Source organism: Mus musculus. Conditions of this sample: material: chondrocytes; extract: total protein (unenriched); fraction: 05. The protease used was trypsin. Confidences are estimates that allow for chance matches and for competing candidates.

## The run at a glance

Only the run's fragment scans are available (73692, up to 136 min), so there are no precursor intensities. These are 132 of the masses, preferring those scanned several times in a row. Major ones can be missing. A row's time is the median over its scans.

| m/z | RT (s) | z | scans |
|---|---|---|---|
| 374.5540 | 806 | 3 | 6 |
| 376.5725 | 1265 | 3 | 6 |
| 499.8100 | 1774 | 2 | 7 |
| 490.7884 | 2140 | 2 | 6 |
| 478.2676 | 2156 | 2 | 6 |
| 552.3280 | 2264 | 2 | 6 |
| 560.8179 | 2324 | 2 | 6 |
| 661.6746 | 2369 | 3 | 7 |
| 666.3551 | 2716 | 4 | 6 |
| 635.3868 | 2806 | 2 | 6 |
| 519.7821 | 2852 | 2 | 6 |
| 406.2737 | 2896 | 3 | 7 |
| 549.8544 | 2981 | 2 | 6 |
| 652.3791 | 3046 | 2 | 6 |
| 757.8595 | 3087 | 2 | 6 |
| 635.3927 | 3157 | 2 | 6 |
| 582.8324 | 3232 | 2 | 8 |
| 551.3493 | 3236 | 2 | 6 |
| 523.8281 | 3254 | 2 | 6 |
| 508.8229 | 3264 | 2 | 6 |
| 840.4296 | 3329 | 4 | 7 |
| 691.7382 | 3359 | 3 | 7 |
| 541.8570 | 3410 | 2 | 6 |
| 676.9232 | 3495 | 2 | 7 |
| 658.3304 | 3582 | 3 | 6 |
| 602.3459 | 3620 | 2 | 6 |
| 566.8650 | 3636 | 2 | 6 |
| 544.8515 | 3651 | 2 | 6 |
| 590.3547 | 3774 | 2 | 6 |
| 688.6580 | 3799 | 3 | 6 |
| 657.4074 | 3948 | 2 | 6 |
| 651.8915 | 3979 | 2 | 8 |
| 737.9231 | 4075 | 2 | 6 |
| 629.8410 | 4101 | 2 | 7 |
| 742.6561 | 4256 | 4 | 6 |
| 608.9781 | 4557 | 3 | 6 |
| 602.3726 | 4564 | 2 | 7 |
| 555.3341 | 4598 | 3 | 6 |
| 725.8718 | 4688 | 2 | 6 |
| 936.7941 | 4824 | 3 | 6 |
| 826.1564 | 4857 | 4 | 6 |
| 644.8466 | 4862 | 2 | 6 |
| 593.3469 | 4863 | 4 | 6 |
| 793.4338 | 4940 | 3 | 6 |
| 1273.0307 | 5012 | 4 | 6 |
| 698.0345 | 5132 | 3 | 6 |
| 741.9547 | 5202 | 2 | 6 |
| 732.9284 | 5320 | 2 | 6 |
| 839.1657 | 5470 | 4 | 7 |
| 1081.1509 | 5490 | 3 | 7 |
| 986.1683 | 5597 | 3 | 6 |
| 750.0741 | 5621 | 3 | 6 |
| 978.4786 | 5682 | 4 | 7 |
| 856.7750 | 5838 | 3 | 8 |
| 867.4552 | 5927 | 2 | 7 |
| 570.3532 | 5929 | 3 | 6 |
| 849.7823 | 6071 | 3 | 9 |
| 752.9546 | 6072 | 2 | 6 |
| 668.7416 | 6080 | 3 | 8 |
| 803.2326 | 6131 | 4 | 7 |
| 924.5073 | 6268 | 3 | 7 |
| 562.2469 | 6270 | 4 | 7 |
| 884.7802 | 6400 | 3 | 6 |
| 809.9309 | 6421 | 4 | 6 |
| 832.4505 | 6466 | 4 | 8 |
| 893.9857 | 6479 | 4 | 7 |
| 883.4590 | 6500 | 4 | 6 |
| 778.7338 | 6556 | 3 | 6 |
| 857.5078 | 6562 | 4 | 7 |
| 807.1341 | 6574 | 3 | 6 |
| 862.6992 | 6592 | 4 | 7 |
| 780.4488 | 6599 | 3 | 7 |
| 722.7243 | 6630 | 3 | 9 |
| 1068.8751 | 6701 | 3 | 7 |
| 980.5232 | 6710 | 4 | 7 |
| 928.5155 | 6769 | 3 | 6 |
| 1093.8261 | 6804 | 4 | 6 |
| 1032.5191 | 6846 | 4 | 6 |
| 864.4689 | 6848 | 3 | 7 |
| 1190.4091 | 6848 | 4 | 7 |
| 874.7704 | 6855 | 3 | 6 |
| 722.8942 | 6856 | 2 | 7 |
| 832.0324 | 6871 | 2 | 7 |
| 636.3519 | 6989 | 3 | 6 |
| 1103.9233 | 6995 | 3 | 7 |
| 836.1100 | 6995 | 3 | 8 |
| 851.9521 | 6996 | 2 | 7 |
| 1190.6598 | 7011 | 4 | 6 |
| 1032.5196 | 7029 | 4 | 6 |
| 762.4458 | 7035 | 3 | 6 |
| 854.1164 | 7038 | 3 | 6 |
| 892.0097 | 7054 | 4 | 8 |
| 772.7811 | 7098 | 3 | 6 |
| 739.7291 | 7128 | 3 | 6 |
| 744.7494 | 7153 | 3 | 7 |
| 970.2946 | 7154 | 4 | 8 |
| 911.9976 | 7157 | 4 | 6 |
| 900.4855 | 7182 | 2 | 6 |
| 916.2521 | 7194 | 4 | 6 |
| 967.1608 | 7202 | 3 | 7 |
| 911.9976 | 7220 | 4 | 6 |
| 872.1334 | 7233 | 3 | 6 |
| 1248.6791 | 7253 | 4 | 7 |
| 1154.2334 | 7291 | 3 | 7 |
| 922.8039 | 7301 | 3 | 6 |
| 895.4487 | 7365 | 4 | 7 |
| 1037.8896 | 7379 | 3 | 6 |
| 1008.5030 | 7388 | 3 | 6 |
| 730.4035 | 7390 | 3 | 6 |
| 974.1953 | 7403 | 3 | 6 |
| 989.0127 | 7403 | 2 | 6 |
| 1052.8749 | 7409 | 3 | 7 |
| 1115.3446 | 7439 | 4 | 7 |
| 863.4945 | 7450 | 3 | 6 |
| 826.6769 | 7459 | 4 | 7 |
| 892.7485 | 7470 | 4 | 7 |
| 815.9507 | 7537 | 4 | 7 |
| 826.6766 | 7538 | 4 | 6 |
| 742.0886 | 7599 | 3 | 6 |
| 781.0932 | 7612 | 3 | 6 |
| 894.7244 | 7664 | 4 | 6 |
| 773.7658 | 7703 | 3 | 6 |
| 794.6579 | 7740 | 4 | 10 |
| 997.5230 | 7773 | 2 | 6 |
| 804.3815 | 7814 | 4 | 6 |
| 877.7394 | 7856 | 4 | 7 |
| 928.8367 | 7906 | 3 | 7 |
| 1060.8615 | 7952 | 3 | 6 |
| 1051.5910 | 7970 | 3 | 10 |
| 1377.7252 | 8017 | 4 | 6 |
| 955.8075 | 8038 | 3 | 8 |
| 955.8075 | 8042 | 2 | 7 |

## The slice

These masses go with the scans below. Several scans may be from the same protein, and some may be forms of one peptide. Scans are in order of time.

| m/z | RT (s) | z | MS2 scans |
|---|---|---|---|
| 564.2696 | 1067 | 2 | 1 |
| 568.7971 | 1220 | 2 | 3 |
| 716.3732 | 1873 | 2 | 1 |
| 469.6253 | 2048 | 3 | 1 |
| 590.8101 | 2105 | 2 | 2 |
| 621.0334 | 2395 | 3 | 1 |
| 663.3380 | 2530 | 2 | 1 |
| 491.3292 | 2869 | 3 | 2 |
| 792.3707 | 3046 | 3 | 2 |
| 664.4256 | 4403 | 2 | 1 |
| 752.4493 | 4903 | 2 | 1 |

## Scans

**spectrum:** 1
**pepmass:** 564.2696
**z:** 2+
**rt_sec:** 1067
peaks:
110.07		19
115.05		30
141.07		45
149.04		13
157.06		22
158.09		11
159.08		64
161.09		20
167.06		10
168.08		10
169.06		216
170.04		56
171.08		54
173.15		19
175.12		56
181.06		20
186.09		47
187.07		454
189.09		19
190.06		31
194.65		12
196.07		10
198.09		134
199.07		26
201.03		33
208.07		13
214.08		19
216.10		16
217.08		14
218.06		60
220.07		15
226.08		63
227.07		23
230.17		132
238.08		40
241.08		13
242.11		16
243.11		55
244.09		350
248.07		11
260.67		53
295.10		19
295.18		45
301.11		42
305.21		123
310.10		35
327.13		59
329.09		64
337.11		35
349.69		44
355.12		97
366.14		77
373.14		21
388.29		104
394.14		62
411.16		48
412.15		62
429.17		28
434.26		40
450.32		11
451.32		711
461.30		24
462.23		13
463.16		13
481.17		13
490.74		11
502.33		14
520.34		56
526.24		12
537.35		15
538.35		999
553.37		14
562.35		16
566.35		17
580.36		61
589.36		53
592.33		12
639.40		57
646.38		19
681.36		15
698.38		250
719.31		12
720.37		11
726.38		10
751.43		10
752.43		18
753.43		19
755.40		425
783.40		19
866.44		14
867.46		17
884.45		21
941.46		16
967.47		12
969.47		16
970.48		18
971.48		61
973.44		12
Possible peptides:
  EGGEGC[Carbamidomethyl]SK[TMTpro] (confident, 99%)
Identified fragments: internal GG 115.05 | a2 159.08 | b2-H2O 169.06 | b2 187.07 | internal GC[Carbamidomethyl]-CO 190.06 | a3 216.10 | internal GC[Carbamidomethyl] 218.06 | internal C[Carbamidomethyl]S-CO 220.07 | b3-H2O 226.08 | b3 244.09 | internal C[Carbamidomethyl]S 248.07 | internal GGEG 301.11 | cleaved tag 305.21 | b4-H2O 355.12 | b4 373.14 | b5-H2O 412.15 | y1 451.32 | y6-H2O 2+ 462.23 | y7-H2O 2+ 490.74 | y2-H2O 520.34 | y2 538.35 | y3-NH3 681.36 | y3 698.38 | y4 755.40 | y5-H2O 866.44 | y5 884.45 | y6 941.46

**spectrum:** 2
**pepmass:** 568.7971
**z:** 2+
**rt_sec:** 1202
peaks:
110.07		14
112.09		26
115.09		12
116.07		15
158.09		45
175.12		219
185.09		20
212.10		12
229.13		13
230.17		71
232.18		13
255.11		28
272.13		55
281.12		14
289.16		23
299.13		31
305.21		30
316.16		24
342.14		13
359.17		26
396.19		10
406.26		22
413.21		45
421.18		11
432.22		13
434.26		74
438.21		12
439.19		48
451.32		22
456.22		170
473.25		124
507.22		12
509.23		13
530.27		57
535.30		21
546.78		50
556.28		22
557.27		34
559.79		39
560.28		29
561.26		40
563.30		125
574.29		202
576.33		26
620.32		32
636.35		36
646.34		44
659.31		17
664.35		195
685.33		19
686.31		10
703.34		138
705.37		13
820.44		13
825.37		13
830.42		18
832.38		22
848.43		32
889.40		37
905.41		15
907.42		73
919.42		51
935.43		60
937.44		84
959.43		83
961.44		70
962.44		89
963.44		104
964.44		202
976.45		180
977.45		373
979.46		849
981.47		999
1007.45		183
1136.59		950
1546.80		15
Possible peptides:
  [TMTpro]-EETPSNR (confident, 99%)
Identified fragments: Imm-R-NH3 112.09 | y1-NH3 158.09 | y1 175.12 | y2-NH3 272.13 | internal PSN-H2O 281.12 | y2 289.16 | internal PSN 299.13 | cleaved tag 305.21 | y3-NH3 359.17 | a1 406.26 | b1 434.26 | y4-NH3 456.22 | y4 473.25 | a2 535.30 | y5-H2O 556.28 | y5-NH3 557.27 | prec-H2O 2+ 559.79 | prec-NH3 2+ 560.28 | b2 563.30 | y5 574.29 | a3 636.35 | b3-H2O 646.34 | b3 664.35 | y6-H2O 685.33 | y6-NH3 686.31 | y6 703.34 | a5 820.44 | b5-H2O 830.42 | b5 848.43 | prec 1136.59

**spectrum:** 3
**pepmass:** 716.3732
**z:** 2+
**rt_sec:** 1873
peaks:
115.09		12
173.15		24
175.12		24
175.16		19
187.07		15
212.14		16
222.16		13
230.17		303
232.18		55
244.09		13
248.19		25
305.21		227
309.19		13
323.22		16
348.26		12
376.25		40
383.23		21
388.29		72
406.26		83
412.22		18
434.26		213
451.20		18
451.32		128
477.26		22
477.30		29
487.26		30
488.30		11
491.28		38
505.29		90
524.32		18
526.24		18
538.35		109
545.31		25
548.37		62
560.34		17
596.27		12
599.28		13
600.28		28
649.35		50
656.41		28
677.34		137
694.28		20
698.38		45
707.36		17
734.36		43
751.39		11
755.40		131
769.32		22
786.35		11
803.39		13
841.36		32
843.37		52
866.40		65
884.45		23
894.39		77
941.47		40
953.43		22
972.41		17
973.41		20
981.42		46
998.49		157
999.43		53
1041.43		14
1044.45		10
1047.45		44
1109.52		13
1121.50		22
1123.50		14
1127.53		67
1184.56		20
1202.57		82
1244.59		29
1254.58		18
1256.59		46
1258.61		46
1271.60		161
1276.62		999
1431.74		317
Relative to scan 1, this peptide measures about 304.21 Da heavier. The peaks in common include that scan's y1, y2, y3, y4, y5 and y6. Moved by the same mass: that scan's b2 to 491.28, b4 to 677.34.
Possible peptides:
  [TMTpro]-EGGEGC[Carbamidomethyl]SK[TMTpro] (confident, 99%)
Identified fragments: internal GGE 244.09 | cleaved tag 305.21 | a1 406.26 | b1 434.26 | y1 451.32 | b2 491.28 | y2 538.35 | a4 649.35 | b4 677.34 | y3 698.38 | prec-H2O 2+ 707.36 | b5 734.36 | y4 755.40 | a6 866.40 | y5 884.45 | b6 894.39 | y6 941.47 | a7 953.43 | b7 981.42 | y7 998.49 | prec 1431.74

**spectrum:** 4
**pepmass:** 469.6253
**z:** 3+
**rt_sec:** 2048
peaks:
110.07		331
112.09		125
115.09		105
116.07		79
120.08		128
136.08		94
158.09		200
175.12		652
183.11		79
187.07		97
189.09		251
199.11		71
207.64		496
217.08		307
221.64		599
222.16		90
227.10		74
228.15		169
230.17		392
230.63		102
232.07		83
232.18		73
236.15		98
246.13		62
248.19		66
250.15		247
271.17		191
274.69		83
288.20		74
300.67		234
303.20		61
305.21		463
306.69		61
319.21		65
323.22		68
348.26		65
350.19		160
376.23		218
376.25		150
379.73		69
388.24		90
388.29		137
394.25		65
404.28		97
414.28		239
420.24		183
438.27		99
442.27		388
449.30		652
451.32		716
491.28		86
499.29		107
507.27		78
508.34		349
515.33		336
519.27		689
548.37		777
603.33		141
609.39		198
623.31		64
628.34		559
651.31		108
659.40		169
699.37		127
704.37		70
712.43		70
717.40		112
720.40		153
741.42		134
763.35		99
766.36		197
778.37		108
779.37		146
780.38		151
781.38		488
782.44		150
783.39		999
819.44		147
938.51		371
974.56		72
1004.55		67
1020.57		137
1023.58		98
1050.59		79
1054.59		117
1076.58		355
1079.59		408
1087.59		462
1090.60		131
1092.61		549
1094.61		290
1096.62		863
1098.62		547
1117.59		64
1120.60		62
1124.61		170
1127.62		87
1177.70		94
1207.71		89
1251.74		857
Possible peptides:
  [TMTpro]-ARPETPK[TMTpro] (probable, 90%)
Identified fragments: Imm-R-NH3 112.09 | y2 2+ 274.69 | cleaved tag 305.21 | b3-NH3 2+ 306.69 | a1 348.26 | b1 376.25 | b4 2+ 379.73 | y1 451.32 | b2-NH3 515.33 | y2 548.37 | b4-NH3 741.42

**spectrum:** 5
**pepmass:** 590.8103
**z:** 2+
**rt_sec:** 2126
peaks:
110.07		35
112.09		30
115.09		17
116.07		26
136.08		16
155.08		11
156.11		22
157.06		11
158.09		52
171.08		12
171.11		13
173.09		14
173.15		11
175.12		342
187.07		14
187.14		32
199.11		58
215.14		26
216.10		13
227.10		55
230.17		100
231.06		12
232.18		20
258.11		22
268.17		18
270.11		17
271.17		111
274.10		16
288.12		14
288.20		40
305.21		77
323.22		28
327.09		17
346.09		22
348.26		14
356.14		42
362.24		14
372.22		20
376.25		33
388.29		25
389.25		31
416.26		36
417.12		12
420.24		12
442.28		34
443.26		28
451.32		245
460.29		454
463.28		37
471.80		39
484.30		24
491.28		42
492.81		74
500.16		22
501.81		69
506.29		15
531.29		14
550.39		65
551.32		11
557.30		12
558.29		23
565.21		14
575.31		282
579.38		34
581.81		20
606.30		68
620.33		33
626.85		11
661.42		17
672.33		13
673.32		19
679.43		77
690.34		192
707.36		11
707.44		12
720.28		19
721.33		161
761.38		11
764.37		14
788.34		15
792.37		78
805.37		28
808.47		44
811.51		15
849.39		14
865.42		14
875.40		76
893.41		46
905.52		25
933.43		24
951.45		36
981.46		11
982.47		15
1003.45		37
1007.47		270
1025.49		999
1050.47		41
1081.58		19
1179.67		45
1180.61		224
Possible peptides:
  [TMTpro]-ADDN[Deamidated]ATIR (confident, 99%)
Identified fragments: Imm-R-NH3 112.09 | y1-NH3 158.09 | y1 175.12 | internal N[Deamidated]AT-H2O 270.11 | y2-NH3 271.17 | internal N[Deamidated]AT 288.12 | y2 288.20 | cleaved tag 305.21 | internal DDN[Deamidated] 346.09 | a1 348.26 | y3-NH3 372.22 | b1 376.25 | y3 389.25 | internal DDN[Deamidated]A 417.12 | y4-H2O 442.28 | y4-NH3 443.26 | y4 460.29 | a2 463.28 | b2 491.28 | y5-H2O 557.30 | y5-NH3 558.29 | y5 575.31 | prec-H2O 2+ 581.81 | b3 606.30 | y6-H2O 672.33 | y6-NH3 673.32 | y6 690.34 | b4 721.33 | a5 764.37 | y7-NH3 788.34 | b5 792.37 | y7 805.37 | a6 865.42 | b6-H2O 875.40 | b6 893.41 | prec 1180.61

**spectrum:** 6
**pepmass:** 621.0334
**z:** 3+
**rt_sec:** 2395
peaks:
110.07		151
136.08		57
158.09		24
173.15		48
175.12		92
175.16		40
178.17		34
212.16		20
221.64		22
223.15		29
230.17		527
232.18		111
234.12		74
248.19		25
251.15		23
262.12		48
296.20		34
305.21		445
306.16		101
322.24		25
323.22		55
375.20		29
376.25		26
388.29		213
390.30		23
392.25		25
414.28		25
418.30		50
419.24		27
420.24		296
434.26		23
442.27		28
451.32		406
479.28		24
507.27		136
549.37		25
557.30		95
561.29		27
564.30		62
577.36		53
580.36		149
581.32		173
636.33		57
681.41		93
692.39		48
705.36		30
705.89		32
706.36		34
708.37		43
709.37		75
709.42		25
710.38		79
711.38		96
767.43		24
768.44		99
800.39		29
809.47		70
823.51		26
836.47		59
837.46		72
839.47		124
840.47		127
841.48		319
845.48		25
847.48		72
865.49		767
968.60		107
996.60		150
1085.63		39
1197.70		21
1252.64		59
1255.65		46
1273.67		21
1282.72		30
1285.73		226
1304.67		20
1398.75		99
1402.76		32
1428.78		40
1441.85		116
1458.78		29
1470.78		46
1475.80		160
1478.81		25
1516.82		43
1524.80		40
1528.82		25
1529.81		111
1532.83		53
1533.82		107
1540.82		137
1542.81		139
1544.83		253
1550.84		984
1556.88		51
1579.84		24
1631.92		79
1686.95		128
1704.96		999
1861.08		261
Possible peptides:
  [TMTpro]-DSGK[TMTpro]PSTEK[TMTpro] (confident, 99%)
Identified fragments: cleaved tag 305.21 | a1 392.25 | b1 420.24 | y1 451.32 | a2 479.28 | b2 507.27 | b3 564.30 | internal SGK[TMTpro] 577.36 | y2 580.36 | y3 681.41 | b8 2+ 705.89 | y4 768.44 | y5-H2O 847.48 | y5 865.49 | a4 968.60 | b4 996.60 | y8 1441.85 | prec 1861.08

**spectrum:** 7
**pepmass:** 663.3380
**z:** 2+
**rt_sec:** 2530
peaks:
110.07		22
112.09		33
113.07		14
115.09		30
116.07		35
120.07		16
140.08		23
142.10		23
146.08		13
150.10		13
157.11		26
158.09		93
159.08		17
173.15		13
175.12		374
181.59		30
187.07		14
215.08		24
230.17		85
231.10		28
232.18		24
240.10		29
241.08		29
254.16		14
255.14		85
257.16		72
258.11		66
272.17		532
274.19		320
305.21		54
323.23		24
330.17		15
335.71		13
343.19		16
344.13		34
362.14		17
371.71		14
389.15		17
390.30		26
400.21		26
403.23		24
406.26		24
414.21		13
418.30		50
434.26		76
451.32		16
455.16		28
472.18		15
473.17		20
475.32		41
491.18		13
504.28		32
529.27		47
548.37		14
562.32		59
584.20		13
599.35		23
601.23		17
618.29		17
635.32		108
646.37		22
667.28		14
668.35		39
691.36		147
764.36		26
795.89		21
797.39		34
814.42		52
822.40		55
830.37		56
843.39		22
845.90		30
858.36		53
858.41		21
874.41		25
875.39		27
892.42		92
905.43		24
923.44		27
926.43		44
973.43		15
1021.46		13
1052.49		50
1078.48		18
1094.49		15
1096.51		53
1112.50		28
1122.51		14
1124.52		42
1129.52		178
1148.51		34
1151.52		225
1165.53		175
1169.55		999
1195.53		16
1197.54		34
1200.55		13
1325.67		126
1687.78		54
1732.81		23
Possible peptides:
  [TMTpro]-EQEMTEVR (confident, 99%)
Identified fragments: Imm-R-NH3 112.09 | y1-H2O 157.11 | y1-NH3 158.09 | y1 175.12 | y2-NH3 257.16 | y2 274.19 | cleaved tag 305.21 | internal TEV 330.17 | internal EMT-H2O 344.13 | internal EMT 362.14 | internal QEM 389.15 | y3 403.23 | a1 406.26 | b1 434.26 | internal EMTE 491.18 | y4 504.28 | b2 562.32 | y5-NH3 618.29 | y5 635.32 | b3 691.36 | y6 764.36 | b4 822.40 | y7-H2O 874.41 | y7-NH3 875.39 | y7 892.42 | b5-H2O 905.43 | b5 923.44 | b6 1052.49 | prec 1325.67

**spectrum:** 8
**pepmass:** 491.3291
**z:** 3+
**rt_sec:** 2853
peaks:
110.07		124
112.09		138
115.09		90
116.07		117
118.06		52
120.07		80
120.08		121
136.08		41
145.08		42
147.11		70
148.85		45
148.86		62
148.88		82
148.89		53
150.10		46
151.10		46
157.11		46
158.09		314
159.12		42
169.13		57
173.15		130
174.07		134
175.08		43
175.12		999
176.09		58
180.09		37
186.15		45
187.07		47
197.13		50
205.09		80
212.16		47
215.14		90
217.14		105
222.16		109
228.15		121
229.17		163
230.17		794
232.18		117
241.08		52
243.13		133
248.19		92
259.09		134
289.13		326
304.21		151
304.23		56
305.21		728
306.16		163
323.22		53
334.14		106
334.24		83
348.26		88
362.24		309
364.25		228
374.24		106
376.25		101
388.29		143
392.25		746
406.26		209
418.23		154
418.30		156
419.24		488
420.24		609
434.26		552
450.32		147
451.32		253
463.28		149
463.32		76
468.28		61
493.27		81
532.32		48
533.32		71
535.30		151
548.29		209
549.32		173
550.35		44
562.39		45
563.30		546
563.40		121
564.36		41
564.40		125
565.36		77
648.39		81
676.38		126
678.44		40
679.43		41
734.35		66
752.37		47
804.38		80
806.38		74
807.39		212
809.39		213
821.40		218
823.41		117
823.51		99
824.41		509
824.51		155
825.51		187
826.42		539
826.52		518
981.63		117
Possible peptides: no confident match

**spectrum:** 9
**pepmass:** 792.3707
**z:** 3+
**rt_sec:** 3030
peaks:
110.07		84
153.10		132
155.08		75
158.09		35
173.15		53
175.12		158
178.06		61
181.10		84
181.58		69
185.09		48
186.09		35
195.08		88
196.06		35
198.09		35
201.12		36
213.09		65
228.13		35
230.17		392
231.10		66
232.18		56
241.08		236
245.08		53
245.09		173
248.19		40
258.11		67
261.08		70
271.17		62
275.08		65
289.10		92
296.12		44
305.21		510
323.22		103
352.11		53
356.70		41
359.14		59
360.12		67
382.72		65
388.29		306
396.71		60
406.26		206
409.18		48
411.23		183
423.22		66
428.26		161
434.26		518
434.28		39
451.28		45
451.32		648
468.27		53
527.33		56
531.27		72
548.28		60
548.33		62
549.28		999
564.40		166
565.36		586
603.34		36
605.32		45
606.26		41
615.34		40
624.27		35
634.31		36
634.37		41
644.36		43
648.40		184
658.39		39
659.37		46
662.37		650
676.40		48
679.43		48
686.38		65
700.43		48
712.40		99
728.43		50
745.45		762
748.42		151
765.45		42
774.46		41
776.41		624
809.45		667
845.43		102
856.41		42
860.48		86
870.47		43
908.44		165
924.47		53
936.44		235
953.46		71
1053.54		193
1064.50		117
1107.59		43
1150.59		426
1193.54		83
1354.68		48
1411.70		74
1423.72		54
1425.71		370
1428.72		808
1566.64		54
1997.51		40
Possible peptides:
  [TMTpro]-EDLNC[Carbamidomethyl]QEEEDPM[Oxidation]NK[TMTpro] (confident, 99%)
Identified fragments: internal DP-CO 185.09 | internal DP 213.09 | internal LN 228.13 | internal ED 245.08 | internal PM[Oxidation] 245.09 | internal QE 258.11 | internal NC[Carbamidomethyl] 275.08 | internal C[Carbamidomethyl]Q 289.10 | cleaved tag 305.21 | y3 2+ 356.70 | internal PM[Oxidation]N 359.14 | internal DPM[Oxidation] 360.12 | y4-NH3 2+ 396.71 | a1 406.26 | b1 434.26 | y1 451.32 | b2-H2O 531.27 | y2-NH3 548.33 | b2 549.28 | y2 565.36 | a3 634.37 | b3-H2O 644.36 | y3-CH4SO 648.40 | b3 662.37 | y3 712.40 | y4-CH4SO 745.45 | a4 748.42 | b4 776.41 | y4 809.45 | y5-CH4SO 860.48 | a5 908.44 | y5 924.47 | b5 936.44 | b6 1064.50 | b7 1193.54 | b10 1566.64

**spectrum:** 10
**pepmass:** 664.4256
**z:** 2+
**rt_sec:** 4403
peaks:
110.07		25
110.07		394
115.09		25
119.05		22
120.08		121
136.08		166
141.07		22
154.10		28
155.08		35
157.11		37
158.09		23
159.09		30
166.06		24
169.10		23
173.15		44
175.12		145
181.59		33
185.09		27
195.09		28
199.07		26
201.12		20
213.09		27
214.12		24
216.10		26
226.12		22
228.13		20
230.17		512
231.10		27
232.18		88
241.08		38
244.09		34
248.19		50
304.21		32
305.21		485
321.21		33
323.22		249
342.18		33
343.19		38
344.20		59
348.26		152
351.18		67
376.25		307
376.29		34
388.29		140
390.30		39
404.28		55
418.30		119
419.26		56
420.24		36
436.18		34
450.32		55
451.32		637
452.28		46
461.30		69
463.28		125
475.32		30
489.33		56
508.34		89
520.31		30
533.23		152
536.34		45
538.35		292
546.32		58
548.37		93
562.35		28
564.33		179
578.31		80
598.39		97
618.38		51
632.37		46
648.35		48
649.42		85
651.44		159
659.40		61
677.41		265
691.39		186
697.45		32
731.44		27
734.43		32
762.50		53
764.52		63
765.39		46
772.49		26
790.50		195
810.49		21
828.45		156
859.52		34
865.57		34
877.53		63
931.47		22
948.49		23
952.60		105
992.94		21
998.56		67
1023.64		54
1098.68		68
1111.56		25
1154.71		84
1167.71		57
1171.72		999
Possible peptides:
  [TMTpro]-ASTLLSK[TMTpro] (confident, 99%)
Identified fragments: cleaved tag 305.21 | a1 348.26 | b1 376.25 | y1 451.32 | b2 463.28 | a3 536.34 | y2 538.35 | b3-H2O 546.32 | b3 564.33 | a4 649.42 | y3 651.44 | b4-H2O 659.40 | b4 677.41 | a5 762.50 | y4 764.52 | b5-H2O 772.49 | b5 790.50 | b6-H2O 859.52 | y5 865.57 | b6 877.53 | y6 952.60

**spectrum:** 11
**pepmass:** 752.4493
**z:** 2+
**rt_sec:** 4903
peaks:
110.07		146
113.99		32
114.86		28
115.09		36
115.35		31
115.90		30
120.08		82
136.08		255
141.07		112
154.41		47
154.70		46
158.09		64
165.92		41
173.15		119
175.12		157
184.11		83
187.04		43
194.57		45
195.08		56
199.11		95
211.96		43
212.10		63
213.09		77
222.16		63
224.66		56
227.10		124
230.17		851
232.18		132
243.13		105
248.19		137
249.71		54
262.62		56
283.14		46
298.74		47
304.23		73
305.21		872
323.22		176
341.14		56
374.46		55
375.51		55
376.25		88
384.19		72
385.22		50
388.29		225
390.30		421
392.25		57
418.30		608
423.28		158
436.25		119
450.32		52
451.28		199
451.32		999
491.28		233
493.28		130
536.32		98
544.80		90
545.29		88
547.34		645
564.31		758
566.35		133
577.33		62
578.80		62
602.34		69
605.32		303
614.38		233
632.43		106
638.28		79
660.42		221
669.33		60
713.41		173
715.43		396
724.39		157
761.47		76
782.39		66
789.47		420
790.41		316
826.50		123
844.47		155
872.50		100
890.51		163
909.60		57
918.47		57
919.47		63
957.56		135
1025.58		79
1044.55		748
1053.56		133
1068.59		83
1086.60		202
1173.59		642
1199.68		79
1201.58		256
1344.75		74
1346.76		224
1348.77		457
Possible peptides:
  [TMTpro]-IELETYK[TMTpro] (confident, 99%)
Identified fragments: Imm-Y 136.08 | cleaved tag 305.21 | a1 390.30 | b1 418.30 | y1 451.32 | b2 547.34 | y2 614.38 | a3 632.43 | b3 660.42 | y3 715.43 | a4 761.47 | b4 789.47 | y4 844.47 | b5-H2O 872.50 | b5 890.51 | y5 957.56 | y6-H2O 1068.59 | y6 1086.60

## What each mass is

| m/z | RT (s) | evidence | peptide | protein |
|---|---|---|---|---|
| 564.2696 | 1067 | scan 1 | EGGEGC[Carbamidomethyl]SK[TMTpro] | Htatsf1 |
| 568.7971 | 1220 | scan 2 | [TMTpro]-EETPSNR | Gbf1 |
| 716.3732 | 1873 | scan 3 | [TMTpro]-EGGEGC[Carbamidomethyl]SK[TMTpro] | Htatsf1 |
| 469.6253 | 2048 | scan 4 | [TMTpro]-ARPETPK[TMTpro] | Nipbl |
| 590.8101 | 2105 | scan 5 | [TMTpro]-ADDN[Deamidated]ATIR | Eif3g |
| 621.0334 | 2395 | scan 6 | [TMTpro]-DSGK[TMTpro]PSTEK[TMTpro] | Nipbl |
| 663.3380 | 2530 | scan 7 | [TMTpro]-EQEMTEVR | Lmnb2 |
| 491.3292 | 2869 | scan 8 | unassigned | - |
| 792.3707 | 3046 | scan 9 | [TMTpro]-EDLNC[Carbamidomethyl]QEEEDPM[Oxidation]NK[TMTpro] | Eif3g |
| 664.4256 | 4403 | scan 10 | [TMTpro]-ASTLLSK[TMTpro] | Gbf1 |
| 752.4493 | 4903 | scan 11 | [TMTpro]-IELETYK[TMTpro] | Ccdc6 |

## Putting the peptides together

- Scans 2 and 10: 2 peptides of Golgi-specific brefeldin A-resistance guanine nucleotide exchange factor 1 (Gbf1, Q6DFZ1). These scans cover residues 1065-1071 and 1621-1627 of its 1861 residues.
- Scans 4 and 6: 2 peptides of Nipped-B-like protein (Nipbl, Q6KCD5). These scans cover residues 698-704 and 767-775 of its 2798 residues.
- Scans 5 and 9: 2 peptides of Eukaryotic translation initiation factor 3 subunit G (Eif3g, Q9Z1D1). These scans cover residues 135-148 and 235-242 of its 320 residues.